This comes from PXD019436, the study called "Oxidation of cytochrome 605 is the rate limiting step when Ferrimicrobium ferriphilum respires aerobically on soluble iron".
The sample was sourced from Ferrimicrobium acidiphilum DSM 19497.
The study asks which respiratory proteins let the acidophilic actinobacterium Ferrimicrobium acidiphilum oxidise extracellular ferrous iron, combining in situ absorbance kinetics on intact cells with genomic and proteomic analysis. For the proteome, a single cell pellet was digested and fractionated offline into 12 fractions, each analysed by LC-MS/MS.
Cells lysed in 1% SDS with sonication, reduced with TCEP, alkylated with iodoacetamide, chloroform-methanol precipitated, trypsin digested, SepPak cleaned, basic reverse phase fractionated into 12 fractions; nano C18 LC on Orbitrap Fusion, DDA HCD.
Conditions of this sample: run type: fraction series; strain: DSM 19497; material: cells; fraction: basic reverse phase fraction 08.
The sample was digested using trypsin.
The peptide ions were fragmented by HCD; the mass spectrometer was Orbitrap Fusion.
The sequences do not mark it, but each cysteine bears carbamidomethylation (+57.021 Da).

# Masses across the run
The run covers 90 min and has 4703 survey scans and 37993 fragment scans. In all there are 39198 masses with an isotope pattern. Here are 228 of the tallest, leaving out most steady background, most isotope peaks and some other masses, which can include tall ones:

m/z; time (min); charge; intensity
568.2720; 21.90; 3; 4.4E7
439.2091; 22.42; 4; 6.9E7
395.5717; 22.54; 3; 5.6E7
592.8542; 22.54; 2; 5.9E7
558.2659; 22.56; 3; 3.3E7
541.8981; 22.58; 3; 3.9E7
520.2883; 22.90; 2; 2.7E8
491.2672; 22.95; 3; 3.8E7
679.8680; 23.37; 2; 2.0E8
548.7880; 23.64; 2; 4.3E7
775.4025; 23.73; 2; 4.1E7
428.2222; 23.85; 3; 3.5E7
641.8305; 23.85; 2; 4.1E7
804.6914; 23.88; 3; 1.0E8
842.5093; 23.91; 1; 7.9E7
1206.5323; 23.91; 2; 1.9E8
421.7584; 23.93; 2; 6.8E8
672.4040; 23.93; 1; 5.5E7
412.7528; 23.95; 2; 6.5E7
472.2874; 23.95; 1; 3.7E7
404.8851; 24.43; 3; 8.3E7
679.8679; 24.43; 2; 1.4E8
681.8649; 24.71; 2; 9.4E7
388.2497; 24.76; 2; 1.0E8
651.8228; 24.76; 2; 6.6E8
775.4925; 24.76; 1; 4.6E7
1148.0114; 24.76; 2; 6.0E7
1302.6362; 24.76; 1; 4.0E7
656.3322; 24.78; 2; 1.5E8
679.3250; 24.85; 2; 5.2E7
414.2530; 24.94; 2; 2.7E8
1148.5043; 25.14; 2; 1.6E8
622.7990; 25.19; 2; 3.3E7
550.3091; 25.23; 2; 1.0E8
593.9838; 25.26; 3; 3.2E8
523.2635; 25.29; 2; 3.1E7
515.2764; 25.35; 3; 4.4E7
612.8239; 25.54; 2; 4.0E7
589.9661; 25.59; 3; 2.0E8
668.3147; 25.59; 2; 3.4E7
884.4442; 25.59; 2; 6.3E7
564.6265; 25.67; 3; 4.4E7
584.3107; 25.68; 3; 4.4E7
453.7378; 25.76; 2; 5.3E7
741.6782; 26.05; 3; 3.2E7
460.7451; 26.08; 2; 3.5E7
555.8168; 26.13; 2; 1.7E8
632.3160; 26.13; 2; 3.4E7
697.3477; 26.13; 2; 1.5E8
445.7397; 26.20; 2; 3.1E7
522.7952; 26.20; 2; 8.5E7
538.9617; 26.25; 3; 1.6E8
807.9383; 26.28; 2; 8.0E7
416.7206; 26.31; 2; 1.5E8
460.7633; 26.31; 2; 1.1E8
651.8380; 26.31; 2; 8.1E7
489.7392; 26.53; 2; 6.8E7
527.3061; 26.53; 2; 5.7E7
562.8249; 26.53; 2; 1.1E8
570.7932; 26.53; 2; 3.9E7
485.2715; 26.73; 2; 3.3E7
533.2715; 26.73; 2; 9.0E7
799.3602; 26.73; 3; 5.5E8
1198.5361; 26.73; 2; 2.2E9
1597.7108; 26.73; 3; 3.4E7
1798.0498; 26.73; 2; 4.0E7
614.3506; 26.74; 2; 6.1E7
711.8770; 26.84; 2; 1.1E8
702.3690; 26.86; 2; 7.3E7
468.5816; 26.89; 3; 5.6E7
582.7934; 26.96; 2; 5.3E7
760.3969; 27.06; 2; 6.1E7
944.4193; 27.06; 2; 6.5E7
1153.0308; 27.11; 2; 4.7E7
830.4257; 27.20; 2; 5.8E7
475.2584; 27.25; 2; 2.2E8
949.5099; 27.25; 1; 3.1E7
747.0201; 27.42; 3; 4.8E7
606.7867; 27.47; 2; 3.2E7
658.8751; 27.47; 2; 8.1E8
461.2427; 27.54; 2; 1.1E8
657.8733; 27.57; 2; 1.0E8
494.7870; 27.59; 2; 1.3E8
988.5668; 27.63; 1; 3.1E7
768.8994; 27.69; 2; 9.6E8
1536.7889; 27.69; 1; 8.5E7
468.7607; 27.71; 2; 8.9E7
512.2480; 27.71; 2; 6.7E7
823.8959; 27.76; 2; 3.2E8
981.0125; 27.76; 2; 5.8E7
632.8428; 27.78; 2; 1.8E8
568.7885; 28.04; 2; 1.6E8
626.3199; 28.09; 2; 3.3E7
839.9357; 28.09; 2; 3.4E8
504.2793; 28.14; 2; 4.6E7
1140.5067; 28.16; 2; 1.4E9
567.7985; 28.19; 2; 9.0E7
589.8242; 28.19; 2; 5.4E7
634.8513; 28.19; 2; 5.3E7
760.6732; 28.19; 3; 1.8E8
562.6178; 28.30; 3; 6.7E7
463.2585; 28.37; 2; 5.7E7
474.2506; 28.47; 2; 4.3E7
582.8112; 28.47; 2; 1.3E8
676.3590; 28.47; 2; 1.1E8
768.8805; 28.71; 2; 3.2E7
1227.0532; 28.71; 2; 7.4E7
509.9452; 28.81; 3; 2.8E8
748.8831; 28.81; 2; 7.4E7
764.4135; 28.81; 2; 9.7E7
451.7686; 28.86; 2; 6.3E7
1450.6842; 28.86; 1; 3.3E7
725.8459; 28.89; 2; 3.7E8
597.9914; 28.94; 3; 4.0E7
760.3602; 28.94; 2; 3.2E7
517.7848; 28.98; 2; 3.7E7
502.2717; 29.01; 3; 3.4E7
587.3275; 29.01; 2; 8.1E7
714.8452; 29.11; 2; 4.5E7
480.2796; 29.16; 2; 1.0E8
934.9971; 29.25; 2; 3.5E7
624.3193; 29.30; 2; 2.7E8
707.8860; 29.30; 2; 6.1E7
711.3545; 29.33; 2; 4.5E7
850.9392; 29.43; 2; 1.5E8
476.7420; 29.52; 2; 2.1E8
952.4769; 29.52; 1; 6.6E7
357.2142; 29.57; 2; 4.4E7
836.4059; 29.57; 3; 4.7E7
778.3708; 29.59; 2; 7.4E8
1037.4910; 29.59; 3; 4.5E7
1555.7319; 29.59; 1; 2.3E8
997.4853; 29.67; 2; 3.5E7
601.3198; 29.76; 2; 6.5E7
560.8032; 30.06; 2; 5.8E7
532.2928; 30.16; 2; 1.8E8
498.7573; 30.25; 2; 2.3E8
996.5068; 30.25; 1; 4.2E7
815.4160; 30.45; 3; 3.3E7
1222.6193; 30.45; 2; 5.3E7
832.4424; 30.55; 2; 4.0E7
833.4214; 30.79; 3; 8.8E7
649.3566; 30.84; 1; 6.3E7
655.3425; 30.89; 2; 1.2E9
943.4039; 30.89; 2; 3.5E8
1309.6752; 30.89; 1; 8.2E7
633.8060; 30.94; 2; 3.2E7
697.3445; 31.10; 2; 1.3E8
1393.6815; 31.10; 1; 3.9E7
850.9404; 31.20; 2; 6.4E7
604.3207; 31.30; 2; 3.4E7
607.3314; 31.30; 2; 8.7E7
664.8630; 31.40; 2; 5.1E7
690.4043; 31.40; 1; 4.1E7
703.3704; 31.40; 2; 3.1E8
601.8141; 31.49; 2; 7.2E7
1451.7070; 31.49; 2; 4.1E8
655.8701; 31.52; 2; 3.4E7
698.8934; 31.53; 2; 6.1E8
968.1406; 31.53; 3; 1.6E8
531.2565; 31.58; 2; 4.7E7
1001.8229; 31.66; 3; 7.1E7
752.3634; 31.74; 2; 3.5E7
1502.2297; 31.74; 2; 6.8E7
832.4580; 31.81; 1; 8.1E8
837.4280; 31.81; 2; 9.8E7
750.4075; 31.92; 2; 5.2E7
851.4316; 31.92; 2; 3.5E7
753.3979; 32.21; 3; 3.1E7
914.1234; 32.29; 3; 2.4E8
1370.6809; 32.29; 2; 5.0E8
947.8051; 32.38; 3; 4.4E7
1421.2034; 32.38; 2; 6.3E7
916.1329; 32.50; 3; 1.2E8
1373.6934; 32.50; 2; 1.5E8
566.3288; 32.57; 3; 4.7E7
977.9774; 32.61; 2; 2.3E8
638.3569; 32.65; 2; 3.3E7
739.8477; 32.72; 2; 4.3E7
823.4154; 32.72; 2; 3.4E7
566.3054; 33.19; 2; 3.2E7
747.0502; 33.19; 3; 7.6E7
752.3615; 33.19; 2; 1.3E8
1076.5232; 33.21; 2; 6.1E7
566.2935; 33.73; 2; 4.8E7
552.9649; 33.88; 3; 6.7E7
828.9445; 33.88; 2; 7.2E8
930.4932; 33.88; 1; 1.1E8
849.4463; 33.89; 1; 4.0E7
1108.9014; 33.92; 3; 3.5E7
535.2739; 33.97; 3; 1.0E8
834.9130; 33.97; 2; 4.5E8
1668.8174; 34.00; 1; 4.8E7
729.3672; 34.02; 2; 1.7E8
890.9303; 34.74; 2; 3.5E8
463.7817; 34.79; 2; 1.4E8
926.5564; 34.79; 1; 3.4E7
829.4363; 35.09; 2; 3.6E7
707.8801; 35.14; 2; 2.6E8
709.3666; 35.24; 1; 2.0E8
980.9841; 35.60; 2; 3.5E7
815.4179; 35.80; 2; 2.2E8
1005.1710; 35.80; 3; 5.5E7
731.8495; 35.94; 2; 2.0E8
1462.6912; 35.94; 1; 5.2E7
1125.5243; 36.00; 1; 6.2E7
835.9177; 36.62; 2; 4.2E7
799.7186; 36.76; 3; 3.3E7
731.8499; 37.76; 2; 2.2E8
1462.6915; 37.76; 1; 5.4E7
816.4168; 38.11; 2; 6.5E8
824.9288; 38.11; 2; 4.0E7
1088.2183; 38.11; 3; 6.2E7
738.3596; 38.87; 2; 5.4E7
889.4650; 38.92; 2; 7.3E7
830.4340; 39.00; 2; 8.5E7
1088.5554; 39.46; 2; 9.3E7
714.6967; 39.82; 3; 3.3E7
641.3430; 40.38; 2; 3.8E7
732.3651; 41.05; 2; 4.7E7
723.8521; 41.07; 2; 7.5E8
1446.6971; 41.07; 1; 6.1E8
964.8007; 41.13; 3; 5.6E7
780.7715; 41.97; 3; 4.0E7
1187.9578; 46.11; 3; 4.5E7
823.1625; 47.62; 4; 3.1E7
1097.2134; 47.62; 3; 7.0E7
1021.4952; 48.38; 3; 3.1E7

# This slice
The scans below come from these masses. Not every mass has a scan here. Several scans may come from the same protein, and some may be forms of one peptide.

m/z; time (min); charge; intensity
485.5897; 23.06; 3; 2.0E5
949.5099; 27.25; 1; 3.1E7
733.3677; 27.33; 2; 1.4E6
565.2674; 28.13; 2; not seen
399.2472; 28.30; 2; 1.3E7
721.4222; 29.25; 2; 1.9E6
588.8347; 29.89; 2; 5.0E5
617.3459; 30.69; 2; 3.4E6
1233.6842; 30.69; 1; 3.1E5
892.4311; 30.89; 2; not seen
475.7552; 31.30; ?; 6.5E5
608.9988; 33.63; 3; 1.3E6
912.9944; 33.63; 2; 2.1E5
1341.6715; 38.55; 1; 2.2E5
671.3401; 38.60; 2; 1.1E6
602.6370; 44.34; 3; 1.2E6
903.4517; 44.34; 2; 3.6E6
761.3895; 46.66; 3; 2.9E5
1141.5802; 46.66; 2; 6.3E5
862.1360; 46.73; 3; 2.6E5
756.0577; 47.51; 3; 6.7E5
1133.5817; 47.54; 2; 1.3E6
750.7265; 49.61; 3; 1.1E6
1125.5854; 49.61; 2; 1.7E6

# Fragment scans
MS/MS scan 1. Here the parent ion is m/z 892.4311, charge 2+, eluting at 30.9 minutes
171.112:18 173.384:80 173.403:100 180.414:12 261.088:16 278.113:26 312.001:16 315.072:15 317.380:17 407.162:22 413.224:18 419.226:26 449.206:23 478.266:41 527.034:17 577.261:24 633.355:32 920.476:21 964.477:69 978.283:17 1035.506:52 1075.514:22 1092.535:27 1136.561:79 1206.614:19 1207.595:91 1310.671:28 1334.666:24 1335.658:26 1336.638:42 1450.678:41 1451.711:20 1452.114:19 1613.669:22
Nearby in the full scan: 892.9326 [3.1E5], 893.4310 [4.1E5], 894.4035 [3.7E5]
Peptide call: AVYNEATDTWTLNGTK
Confidence: almost certain
Next best: nothing close
Marked peaks:
b2 171.11
y4 419.23
b5 577.26
y6 633.36
y8 920.48
y9 1035.51
y10 1136.56
y11 1207.60
y12 1336.64
y13 1450.68

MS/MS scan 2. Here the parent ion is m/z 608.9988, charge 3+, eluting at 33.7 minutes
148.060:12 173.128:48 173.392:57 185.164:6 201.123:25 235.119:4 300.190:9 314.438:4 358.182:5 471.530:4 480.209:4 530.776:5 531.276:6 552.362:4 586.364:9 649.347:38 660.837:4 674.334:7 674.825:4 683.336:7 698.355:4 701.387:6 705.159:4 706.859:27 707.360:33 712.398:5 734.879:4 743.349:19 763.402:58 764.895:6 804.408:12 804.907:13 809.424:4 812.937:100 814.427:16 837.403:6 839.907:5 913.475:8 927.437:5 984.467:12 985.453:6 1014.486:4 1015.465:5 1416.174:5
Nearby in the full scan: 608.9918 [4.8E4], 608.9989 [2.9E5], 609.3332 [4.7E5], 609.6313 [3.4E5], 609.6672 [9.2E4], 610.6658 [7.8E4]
Peptide call: SIVLDLRDPDDQLVAR
Confidence: highly likely
Next best: nothing close
Marked peaks:
a2 173.13
b2 201.12
b3 300.19
y5 586.36
y11 2+ 649.35
y12-NH3 2+ 698.36
y6 701.39
y12 2+ 706.86
y12 2+ 13C 707.36
y13 2+ 763.40
y14 2+ 812.94
y8 913.48

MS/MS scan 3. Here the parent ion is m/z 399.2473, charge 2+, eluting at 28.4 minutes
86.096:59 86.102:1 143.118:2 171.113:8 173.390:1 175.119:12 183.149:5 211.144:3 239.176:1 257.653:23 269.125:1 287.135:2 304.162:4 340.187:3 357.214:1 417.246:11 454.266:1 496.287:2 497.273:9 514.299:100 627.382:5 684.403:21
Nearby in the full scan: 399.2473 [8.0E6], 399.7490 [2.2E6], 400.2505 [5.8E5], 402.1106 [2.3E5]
Peptide call: LGIPLER
Confidence: almost certain
Next best: nothing close
Marked peaks:
Imm-L/I 86.10
a2 143.12
b2 171.11
y1 175.12
int IP-CO 183.15
int IP 211.14
y4 2+ 257.65
y2-NH3 287.14
y2 304.16
int PLE 340.19
y3 417.25
y4-H2O 496.29
y4-NH3 497.27
y4 514.30
y5 627.38
y6 684.40

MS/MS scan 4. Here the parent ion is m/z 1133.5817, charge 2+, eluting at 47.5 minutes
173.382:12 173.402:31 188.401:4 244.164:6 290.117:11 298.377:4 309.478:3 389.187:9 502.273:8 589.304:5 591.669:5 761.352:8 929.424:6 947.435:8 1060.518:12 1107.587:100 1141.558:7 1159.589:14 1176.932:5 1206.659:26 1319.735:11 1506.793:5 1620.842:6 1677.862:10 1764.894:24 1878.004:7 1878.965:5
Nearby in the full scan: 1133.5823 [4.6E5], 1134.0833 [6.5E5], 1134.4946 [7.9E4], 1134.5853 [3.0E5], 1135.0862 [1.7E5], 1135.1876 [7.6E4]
Peptide call: AAM[+15.9949]VLSGDWLVPFLNQTYPK
Confidence: almost certain
Next best: nothing close
Marked peaks:
y2 244.16
b3 290.12
b4 389.19
b5 502.27
b6 589.30
b8 761.35
b9-H2O 929.42
b9 947.44
b10 1060.52
y9 1107.59
b11-H2O 1141.56
b11 1159.59
y10 1206.66
y11 1319.74
y13 1620.84
y14 1677.86
y15 1764.89
y16 1878.00

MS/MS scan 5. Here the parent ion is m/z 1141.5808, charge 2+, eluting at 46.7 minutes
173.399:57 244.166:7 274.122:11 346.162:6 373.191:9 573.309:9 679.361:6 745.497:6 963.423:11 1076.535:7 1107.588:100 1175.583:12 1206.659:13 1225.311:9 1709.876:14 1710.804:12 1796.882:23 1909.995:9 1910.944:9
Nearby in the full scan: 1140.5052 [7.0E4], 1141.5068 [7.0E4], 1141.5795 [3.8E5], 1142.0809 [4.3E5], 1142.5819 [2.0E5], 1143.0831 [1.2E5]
Peptide call: AAMVLSGDW[+31.9898]LVPFLNQTYPK
Confidence: about even
Next best: nothing close
Marked peaks:
y2 244.17
b3 274.12
b4 373.19
b6 573.31
b9 963.42
y9 1107.59
b11 1175.58
y10 1206.66
y14 1709.88
y15 1796.88
y16 1910.00

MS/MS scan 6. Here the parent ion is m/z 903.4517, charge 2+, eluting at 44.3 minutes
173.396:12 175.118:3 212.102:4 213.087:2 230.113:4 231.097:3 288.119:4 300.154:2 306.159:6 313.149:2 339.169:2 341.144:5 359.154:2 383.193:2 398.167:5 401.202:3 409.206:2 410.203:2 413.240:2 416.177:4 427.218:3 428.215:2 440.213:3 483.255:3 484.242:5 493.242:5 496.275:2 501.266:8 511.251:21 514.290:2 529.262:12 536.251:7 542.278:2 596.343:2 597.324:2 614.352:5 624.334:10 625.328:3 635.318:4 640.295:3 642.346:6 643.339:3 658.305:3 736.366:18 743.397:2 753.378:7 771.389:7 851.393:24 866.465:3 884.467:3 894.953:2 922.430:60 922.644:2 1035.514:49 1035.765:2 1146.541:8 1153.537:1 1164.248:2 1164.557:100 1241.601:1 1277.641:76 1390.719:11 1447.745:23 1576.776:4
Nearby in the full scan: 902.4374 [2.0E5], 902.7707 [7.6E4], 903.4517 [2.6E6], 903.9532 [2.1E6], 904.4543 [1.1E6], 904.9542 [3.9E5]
Peptide call: GATEGLIEIADTVTEMR
Confidence: almost certain
Next best: nothing close
Marked peaks:
y1 175.12
b3-H2O 212.10
int TE-H2O 213.09
b3 230.11
int TE 231.10
int TEG 288.12
int EGL 300.15
y2 306.16
b4-H2O 341.14
b4 359.15
b5-H2O 398.17
int TEGL 401.20
int EGLI 413.24
b5 416.18
a6 501.27
b6-H2O 511.25
b6 529.26
y4 536.25
a7 614.35
b7-H2O 624.33
y5 635.32
b7 642.35
y6 736.37
a8 743.40
b8-H2O 753.38
b8 771.39
y7 851.39
b9-H2O 866.47
b9 884.47
y8 922.43
y9 1035.51
y10-H2O 1146.54
y10 1164.56
y11 1277.64
y12 1390.72
y13 1447.75
y14 1576.78

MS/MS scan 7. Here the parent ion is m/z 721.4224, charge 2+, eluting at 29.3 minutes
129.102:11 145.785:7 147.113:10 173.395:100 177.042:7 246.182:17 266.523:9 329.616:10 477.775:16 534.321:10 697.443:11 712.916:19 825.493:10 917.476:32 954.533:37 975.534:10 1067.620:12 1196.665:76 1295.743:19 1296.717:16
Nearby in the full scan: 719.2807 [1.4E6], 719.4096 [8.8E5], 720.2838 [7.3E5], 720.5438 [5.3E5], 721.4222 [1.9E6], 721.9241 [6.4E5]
Peptide call: RSQLLVQELEVK
Confidence: almost certain
Next best: nothing close
Marked peaks:
y1-H2O 129.10
y1 147.11
y2 246.18
b8 2+ 477.78
b9 2+ 534.32
b6 697.44
p-NH3 2+ 712.92
b7 825.49
b8 954.53
b9 1067.62
b10 1196.67
b11 1295.74

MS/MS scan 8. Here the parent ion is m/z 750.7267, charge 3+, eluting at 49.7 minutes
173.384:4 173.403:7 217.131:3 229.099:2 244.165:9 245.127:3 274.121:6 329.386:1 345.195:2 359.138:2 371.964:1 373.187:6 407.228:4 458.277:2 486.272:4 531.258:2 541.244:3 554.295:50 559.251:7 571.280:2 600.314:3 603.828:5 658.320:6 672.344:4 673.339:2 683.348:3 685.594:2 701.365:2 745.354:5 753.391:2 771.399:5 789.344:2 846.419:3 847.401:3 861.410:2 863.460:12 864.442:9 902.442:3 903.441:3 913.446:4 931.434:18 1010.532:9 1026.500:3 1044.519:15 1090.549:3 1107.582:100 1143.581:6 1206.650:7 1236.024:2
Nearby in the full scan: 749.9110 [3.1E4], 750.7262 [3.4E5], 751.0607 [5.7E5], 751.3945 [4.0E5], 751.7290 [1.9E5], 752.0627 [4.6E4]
Compared with scan 4, this peptide measures about 15.99 Da lighter. Shared peaks include scan 4's y2, y9 and y10. Shifted by that mass: that scan's b3 to 274.12, b4 to 373.19, b5 to 486.27, b8 to 745.35, b9 to 931.43.
Peptide call: AAMVLSGDWLVPFLNQTYPK
Confidence: almost certain
Next best: nothing close
Marked peaks:
y2 244.17
int PF 245.13
b3 274.12
a4 345.20
b4 373.19
y3 407.23
a5 458.28
b5 486.27
y9 2+ 554.30
int PFLNQ 600.31
y10 2+ 603.83
int PFLNQT 701.37
b8 745.35
y7 863.46
a9 903.44
b9 931.43
y8 1010.53
b10-H2O 1026.50
b10 1044.52
y9-NH3 1090.55
y9 1107.58
b11 1143.58
y10 1206.65

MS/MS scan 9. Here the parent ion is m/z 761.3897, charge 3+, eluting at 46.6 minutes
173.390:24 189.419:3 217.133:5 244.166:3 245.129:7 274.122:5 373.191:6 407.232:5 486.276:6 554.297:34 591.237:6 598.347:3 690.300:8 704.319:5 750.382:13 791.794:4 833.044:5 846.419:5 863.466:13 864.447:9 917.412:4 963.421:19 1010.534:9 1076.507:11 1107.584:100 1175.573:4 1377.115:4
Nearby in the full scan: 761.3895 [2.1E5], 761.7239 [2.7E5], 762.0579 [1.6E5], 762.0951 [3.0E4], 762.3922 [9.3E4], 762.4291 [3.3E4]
Against scan 8, this peptide measures about 31.99 Da heavier. Recurring here: that scan's b4, b5, y2, y3, y7, y8, y9 and y9 2+. Moved by the same mass: scan 8's b9 to 963.42, b10 to 1076.51, b11 to 1175.57.
Peptide call: AAMVLSGDW[+31.9898]LVPFLNQTYPK
Confidence: highly likely
Next best: nothing close
Marked peaks:
int PF-CO 217.13
y2 244.17
int PF 245.13
b3 274.12
b4 373.19
y3 407.23
b5 486.28
y9 2+ 554.30
y6 750.38
y7 863.47
b9 963.42
y8 1010.53
b10 1076.51
y9 1107.58
b11 1175.57

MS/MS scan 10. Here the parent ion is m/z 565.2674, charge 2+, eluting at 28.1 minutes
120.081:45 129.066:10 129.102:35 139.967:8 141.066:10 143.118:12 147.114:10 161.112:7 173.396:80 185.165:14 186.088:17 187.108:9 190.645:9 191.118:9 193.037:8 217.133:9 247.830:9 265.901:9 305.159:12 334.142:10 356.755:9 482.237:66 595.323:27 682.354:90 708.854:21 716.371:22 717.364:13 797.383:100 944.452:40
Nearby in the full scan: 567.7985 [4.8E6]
Peptide call: GGAFDSLGYSR
Confidence: almost certain
Next best: nothing close
Marked peaks:
Imm-F 120.08
int GA 129.07
b3 186.09
int AFD 334.14
y4 482.24
y5 595.32
y6 682.35
y7 797.38
y8 944.45

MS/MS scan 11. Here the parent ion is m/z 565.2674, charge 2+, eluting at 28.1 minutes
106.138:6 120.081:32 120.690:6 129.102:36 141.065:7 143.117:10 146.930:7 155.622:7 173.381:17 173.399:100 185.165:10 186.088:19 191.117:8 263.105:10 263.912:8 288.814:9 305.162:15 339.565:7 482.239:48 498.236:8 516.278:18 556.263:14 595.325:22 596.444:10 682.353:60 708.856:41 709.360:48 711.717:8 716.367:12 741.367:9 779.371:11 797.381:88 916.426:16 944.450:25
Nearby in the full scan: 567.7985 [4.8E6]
The same precursor as scan 10 and at about the same time. Shared peaks include that scan's b3, y4, y5, y6, y7 and y8.
Peptide call: GGAFDSLGYSR
Confidence: almost certain
Next best: nothing close
Marked peaks:
Imm-F 120.08
b3 186.09
int FD 263.11
y4 482.24
p-H2O 2+ 556.26
y5 595.33
y6 682.35
y7-H2O 779.37
y7 797.38
y8 944.45

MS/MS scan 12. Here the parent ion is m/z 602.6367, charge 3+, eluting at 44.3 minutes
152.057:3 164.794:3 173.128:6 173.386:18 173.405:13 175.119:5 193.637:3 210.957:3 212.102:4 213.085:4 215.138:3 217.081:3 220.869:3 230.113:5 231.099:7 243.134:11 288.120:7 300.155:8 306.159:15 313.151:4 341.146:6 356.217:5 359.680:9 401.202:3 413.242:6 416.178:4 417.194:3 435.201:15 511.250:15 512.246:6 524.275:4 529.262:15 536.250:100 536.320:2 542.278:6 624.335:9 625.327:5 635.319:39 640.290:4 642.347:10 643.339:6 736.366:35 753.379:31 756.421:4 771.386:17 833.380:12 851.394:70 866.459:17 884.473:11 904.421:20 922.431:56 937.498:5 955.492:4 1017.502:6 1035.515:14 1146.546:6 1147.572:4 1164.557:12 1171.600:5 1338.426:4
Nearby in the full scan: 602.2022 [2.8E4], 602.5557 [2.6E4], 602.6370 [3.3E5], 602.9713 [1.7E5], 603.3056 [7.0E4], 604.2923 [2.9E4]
The same neutral mass as scan 6, at another charge and at about the same time. Shared peaks include scan 6's y2, y4, y5, y6, y7, y8, y9 and y10.
Peptide call: GATEGLIEIADTVTEMR
Confidence: almost certain
Next best: nothing close
Marked peaks:
y1 175.12
b3-H2O 212.10
int TE-H2O 213.09
int IE-CO 215.14
int DT 217.08
b3 230.11
int TE 231.10
int IE 243.13
int TEG 288.12
int EGL 300.16
y2 306.16
b4-H2O 341.15
int LIE 356.22
y6-H2O 2+ 359.68
int TEGL 401.20
int EGLI 413.24
b5 416.18
y3-H2O 417.19
y3 435.20
b6-H2O 511.25
b6 529.26
y4 536.25
b7-H2O 624.34
y5 635.32
b7 642.35
y6 736.37
b8-H2O 753.38
b8 771.39
y7-H2O 833.38
y7 851.39
b9-H2O 866.46
b9 884.47
y8-H2O 904.42
y8 922.43
b10-H2O 937.50
y9-H2O 1017.50
y9 1035.52
y10-H2O 1146.55
y10 1164.56

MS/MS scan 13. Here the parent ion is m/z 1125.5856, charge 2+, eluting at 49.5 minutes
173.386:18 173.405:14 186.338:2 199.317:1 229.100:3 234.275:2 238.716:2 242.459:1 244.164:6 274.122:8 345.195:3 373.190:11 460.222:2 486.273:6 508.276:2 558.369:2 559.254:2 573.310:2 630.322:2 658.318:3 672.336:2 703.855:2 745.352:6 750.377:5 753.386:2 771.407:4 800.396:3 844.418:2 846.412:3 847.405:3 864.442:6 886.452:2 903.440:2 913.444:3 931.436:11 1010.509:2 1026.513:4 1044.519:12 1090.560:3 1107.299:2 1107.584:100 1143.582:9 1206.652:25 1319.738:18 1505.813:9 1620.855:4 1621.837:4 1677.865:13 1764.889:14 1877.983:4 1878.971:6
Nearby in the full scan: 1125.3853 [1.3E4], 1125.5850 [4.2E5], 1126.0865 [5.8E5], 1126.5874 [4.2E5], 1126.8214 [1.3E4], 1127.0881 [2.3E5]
The same neutral mass as scan 8, at another charge and at about the same time. The peaks in common include that scan's b5, b8, b9, b10, b11, y2, y9 and y10.
Peptide call: AAMVLSGDWLVPFLNQTYPK
Confidence: almost certain
Next best: nothing close
Marked peaks:
y2 244.16
b3 274.12
a4 345.20
b4 373.19
b5 486.27
y4 508.28
b6 573.31
b7 630.32
b8 745.35
y6 750.38
a9 903.44
b9 931.44
b10-H2O 1026.51
b10 1044.52
y9-NH3 1090.56
y9 1107.58
b11 1143.58
y10 1206.65
y11 1319.74
y12 1505.81
y13 1620.86
y14 1677.87
y15 1764.89
y16 1877.98
y16 13C 1878.97

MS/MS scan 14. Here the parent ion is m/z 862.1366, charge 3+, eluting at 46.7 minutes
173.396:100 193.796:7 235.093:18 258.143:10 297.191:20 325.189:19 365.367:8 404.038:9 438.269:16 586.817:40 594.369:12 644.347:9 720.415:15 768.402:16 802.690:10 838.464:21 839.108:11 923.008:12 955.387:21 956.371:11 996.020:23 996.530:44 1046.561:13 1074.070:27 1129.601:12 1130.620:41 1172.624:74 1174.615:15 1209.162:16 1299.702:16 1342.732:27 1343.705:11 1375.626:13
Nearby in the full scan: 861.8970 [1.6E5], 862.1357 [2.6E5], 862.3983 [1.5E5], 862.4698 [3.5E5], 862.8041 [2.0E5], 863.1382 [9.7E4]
Peptide call: APGVLGVFTAESLGLPAFHGFAALNK
Confidence: highly likely
Next best: nothing close
Marked peaks:
a4 297.19
b4 325.19
b5 438.27
y11 2+ 586.82
b7 594.37
y7 720.42
y25 3+ 838.46
y19 2+ 996.02
y19 2+ 13C 996.53
y21 2+ 1074.07
b12 1129.60
y22 2+ 1130.62
y11 1172.62
b14 1299.70
y13 1342.73

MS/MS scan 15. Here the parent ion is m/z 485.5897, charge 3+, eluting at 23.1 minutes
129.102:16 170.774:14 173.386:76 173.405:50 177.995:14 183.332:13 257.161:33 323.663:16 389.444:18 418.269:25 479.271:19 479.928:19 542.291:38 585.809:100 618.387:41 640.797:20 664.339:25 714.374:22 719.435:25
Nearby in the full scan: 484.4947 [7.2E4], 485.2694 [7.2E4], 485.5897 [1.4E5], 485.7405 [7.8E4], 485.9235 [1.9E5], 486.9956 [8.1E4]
Peptide call: GGGLSGAQIHAM[+15.9949]ALR
Confidence: about even
Next best: nothing close
Marked peaks:
y10 2+ 542.29
y11 2+ 585.81
y6 714.37

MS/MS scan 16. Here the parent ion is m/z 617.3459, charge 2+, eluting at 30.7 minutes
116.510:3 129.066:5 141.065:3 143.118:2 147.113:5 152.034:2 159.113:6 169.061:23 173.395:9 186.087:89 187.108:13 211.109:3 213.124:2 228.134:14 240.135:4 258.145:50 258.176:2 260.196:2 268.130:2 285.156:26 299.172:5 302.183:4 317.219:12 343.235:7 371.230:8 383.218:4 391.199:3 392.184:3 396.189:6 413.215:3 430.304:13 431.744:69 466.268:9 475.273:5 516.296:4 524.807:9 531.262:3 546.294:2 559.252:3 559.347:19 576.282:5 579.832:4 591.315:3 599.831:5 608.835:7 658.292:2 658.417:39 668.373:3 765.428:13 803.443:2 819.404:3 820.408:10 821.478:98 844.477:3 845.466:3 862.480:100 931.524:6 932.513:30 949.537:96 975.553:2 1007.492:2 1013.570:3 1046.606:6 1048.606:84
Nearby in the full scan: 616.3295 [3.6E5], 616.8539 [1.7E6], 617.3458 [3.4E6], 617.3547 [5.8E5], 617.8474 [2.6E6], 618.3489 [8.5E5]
Peptide call: GQVQYVELGLK
Confidence: almost certain
Next best: nothing close
Marked peaks:
y1 147.11
b2-NH3 169.06
b2 186.09
int QV 228.13
y2 260.20
b3-NH3 268.13
b3 285.16
y3 317.22
int VQY 391.20
int YVE 392.18
b4-NH3 396.19
b4 413.22
y4 430.30
y8-H2O 2+ 466.27
y8 2+ 475.27
y9-NH3 2+ 516.30
y9 2+ 524.81
b5-NH3 559.25
y5 559.35
b5 576.28
y10-H2O 2+ 579.83
p-NH3 2+ 608.84
y6 658.42
y7 821.48
y8-H2O 931.52
y8-NH3 932.51
y8 949.54
y9 1048.61

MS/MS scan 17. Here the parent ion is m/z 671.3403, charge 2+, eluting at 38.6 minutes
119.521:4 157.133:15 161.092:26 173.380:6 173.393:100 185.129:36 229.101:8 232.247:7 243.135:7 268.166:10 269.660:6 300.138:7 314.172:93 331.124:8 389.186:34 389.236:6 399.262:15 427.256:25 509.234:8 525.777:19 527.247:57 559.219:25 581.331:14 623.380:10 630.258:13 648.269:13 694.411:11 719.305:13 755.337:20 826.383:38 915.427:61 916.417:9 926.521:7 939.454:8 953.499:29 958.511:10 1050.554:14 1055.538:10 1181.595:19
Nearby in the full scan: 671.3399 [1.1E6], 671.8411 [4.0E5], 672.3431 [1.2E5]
Peptide call: ALEIPVASGDPMAA
Confidence: almost certain
Next best: nothing close
Marked peaks:
a2 157.13
y2 161.09
b2 185.13
int PM 229.10
int LE 243.14
int PVA 268.17
int PMA 300.14
b3 314.17
int ASGD 331.12
y4 389.19
a4 399.26
b4 427.26
int PVASGD 527.25
b6 623.38
y7-H2O 630.26
y7 648.27
b7 694.41
y8 719.31
y10 915.43
b10 953.50
b11 1050.55
b12 1181.60

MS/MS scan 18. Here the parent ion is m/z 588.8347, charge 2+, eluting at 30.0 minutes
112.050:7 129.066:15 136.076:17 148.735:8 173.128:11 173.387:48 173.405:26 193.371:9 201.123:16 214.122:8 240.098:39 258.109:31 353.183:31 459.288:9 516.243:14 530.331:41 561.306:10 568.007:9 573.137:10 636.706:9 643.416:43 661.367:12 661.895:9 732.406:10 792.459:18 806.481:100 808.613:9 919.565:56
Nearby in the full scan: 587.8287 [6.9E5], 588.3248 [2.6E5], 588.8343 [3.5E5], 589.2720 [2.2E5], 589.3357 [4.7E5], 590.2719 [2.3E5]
Peptide call: EQIYIANVVK
Confidence: almost certain
Next best: nothing close
Marked peaks:
Imm-Y 136.08
b2-H2O 240.10
b2 258.11
b3-H2O 353.18
b4-H2O 516.24
y5 530.33
y6 643.42
y7 806.48
y8 919.57

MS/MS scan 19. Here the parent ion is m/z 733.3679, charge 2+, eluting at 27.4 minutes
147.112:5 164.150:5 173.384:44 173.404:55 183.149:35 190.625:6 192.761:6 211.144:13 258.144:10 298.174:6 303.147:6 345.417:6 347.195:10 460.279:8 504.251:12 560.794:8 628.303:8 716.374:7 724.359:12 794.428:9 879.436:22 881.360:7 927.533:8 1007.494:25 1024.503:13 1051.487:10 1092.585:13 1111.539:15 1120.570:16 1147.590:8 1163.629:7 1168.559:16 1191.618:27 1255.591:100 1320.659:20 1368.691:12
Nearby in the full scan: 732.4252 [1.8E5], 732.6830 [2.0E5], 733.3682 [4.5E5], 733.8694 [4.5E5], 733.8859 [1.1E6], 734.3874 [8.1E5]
Peptide call: PISGSGSNYESVLR
Confidence: highly likely
Next best: nothing close
Marked peaks:
a2 183.15
b2 211.14
int ISG 258.14
b3 298.17
y9-NH3 2+ 504.25
y12 2+ 628.30
p-H2O 2+ 724.36
y9-NH3 1007.49
y9 1024.50
y10 1111.54
y11 1168.56
y12 1255.59
y13 1368.69

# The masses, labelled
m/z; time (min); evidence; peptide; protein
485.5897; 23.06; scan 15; GGGLSGAQIHAM[+15.9949]ALR (uncertain); pyrDB, if the peptide is right
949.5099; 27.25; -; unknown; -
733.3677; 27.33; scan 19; PISGSGSNYESVLR; msmE
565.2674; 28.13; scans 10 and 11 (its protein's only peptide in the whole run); GGAFDSLGYSR; dnaE (rests on one peptide)
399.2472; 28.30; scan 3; LGIPLER; cutL4
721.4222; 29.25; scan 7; RSQLLVQELEVK; pyrDB
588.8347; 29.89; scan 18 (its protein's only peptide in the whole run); EQIYIANVVK; Type-4 uracil-DNA glycosylase (A0A0D8FX12) (rests on one peptide)
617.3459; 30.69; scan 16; GQVQYVELGLK; cutL4
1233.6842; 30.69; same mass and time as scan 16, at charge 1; GQVQYVELGLK; cutL4
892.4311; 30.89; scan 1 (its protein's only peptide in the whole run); AVYNEATDTWTLNGTK; acdA4 (rests on one peptide)
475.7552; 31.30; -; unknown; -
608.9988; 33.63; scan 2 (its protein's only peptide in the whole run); SIVLDLRDPDDQLVAR; bbsF3 (rests on one peptide)
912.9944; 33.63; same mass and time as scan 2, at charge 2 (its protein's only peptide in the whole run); SIVLDLRDPDDQLVAR; bbsF3 (rests on one peptide)
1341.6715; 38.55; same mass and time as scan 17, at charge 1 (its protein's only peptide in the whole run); ALEIPVASGDPMAA; Ycf48-like protein (A0A0D8FQT2) (rests on one peptide)
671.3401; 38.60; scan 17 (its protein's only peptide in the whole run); ALEIPVASGDPMAA; Ycf48-like protein (A0A0D8FQT2) (rests on one peptide)
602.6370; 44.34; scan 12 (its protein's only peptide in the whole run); GATEGLIEIADTVTEMR; cobO (rests on one peptide)
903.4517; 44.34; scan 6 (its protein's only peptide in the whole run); GATEGLIEIADTVTEMR; cobO (rests on one peptide)
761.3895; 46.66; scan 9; AAMVLSGDW[+31.9898]LVPFLNQTYPK; msmE
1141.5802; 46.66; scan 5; AAMVLSGDW[+31.9898]LVPFLNQTYPK (only a guess); msmE, if the peptide is right
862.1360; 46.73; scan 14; APGVLGVFTAESLGLPAFHGFAALNK; cutL4
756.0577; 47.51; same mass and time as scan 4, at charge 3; AAM[+15.9949]VLSGDWLVPFLNQTYPK; msmE
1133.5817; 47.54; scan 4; AAM[+15.9949]VLSGDWLVPFLNQTYPK; msmE
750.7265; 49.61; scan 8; AAMVLSGDWLVPFLNQTYPK; msmE
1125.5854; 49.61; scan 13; AAMVLSGDWLVPFLNQTYPK; msmE

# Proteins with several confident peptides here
- Scans 3, 14 and 16: 3 peptides of Carbon monoxide dehydrogenase large chain (cutL4, A0A0D8FQ56). These scans cover residues 60-85, 286-296 and 500-506 of its 792 residues.
- Scans 4, 8, 9, 13 and 19: 2 peptides of Multiple sugar-binding protein (msmE, A0A0D8FU92). These scans cover residues 38-51 and 233-252 of its 389 residues. Scan 5 may belong here too.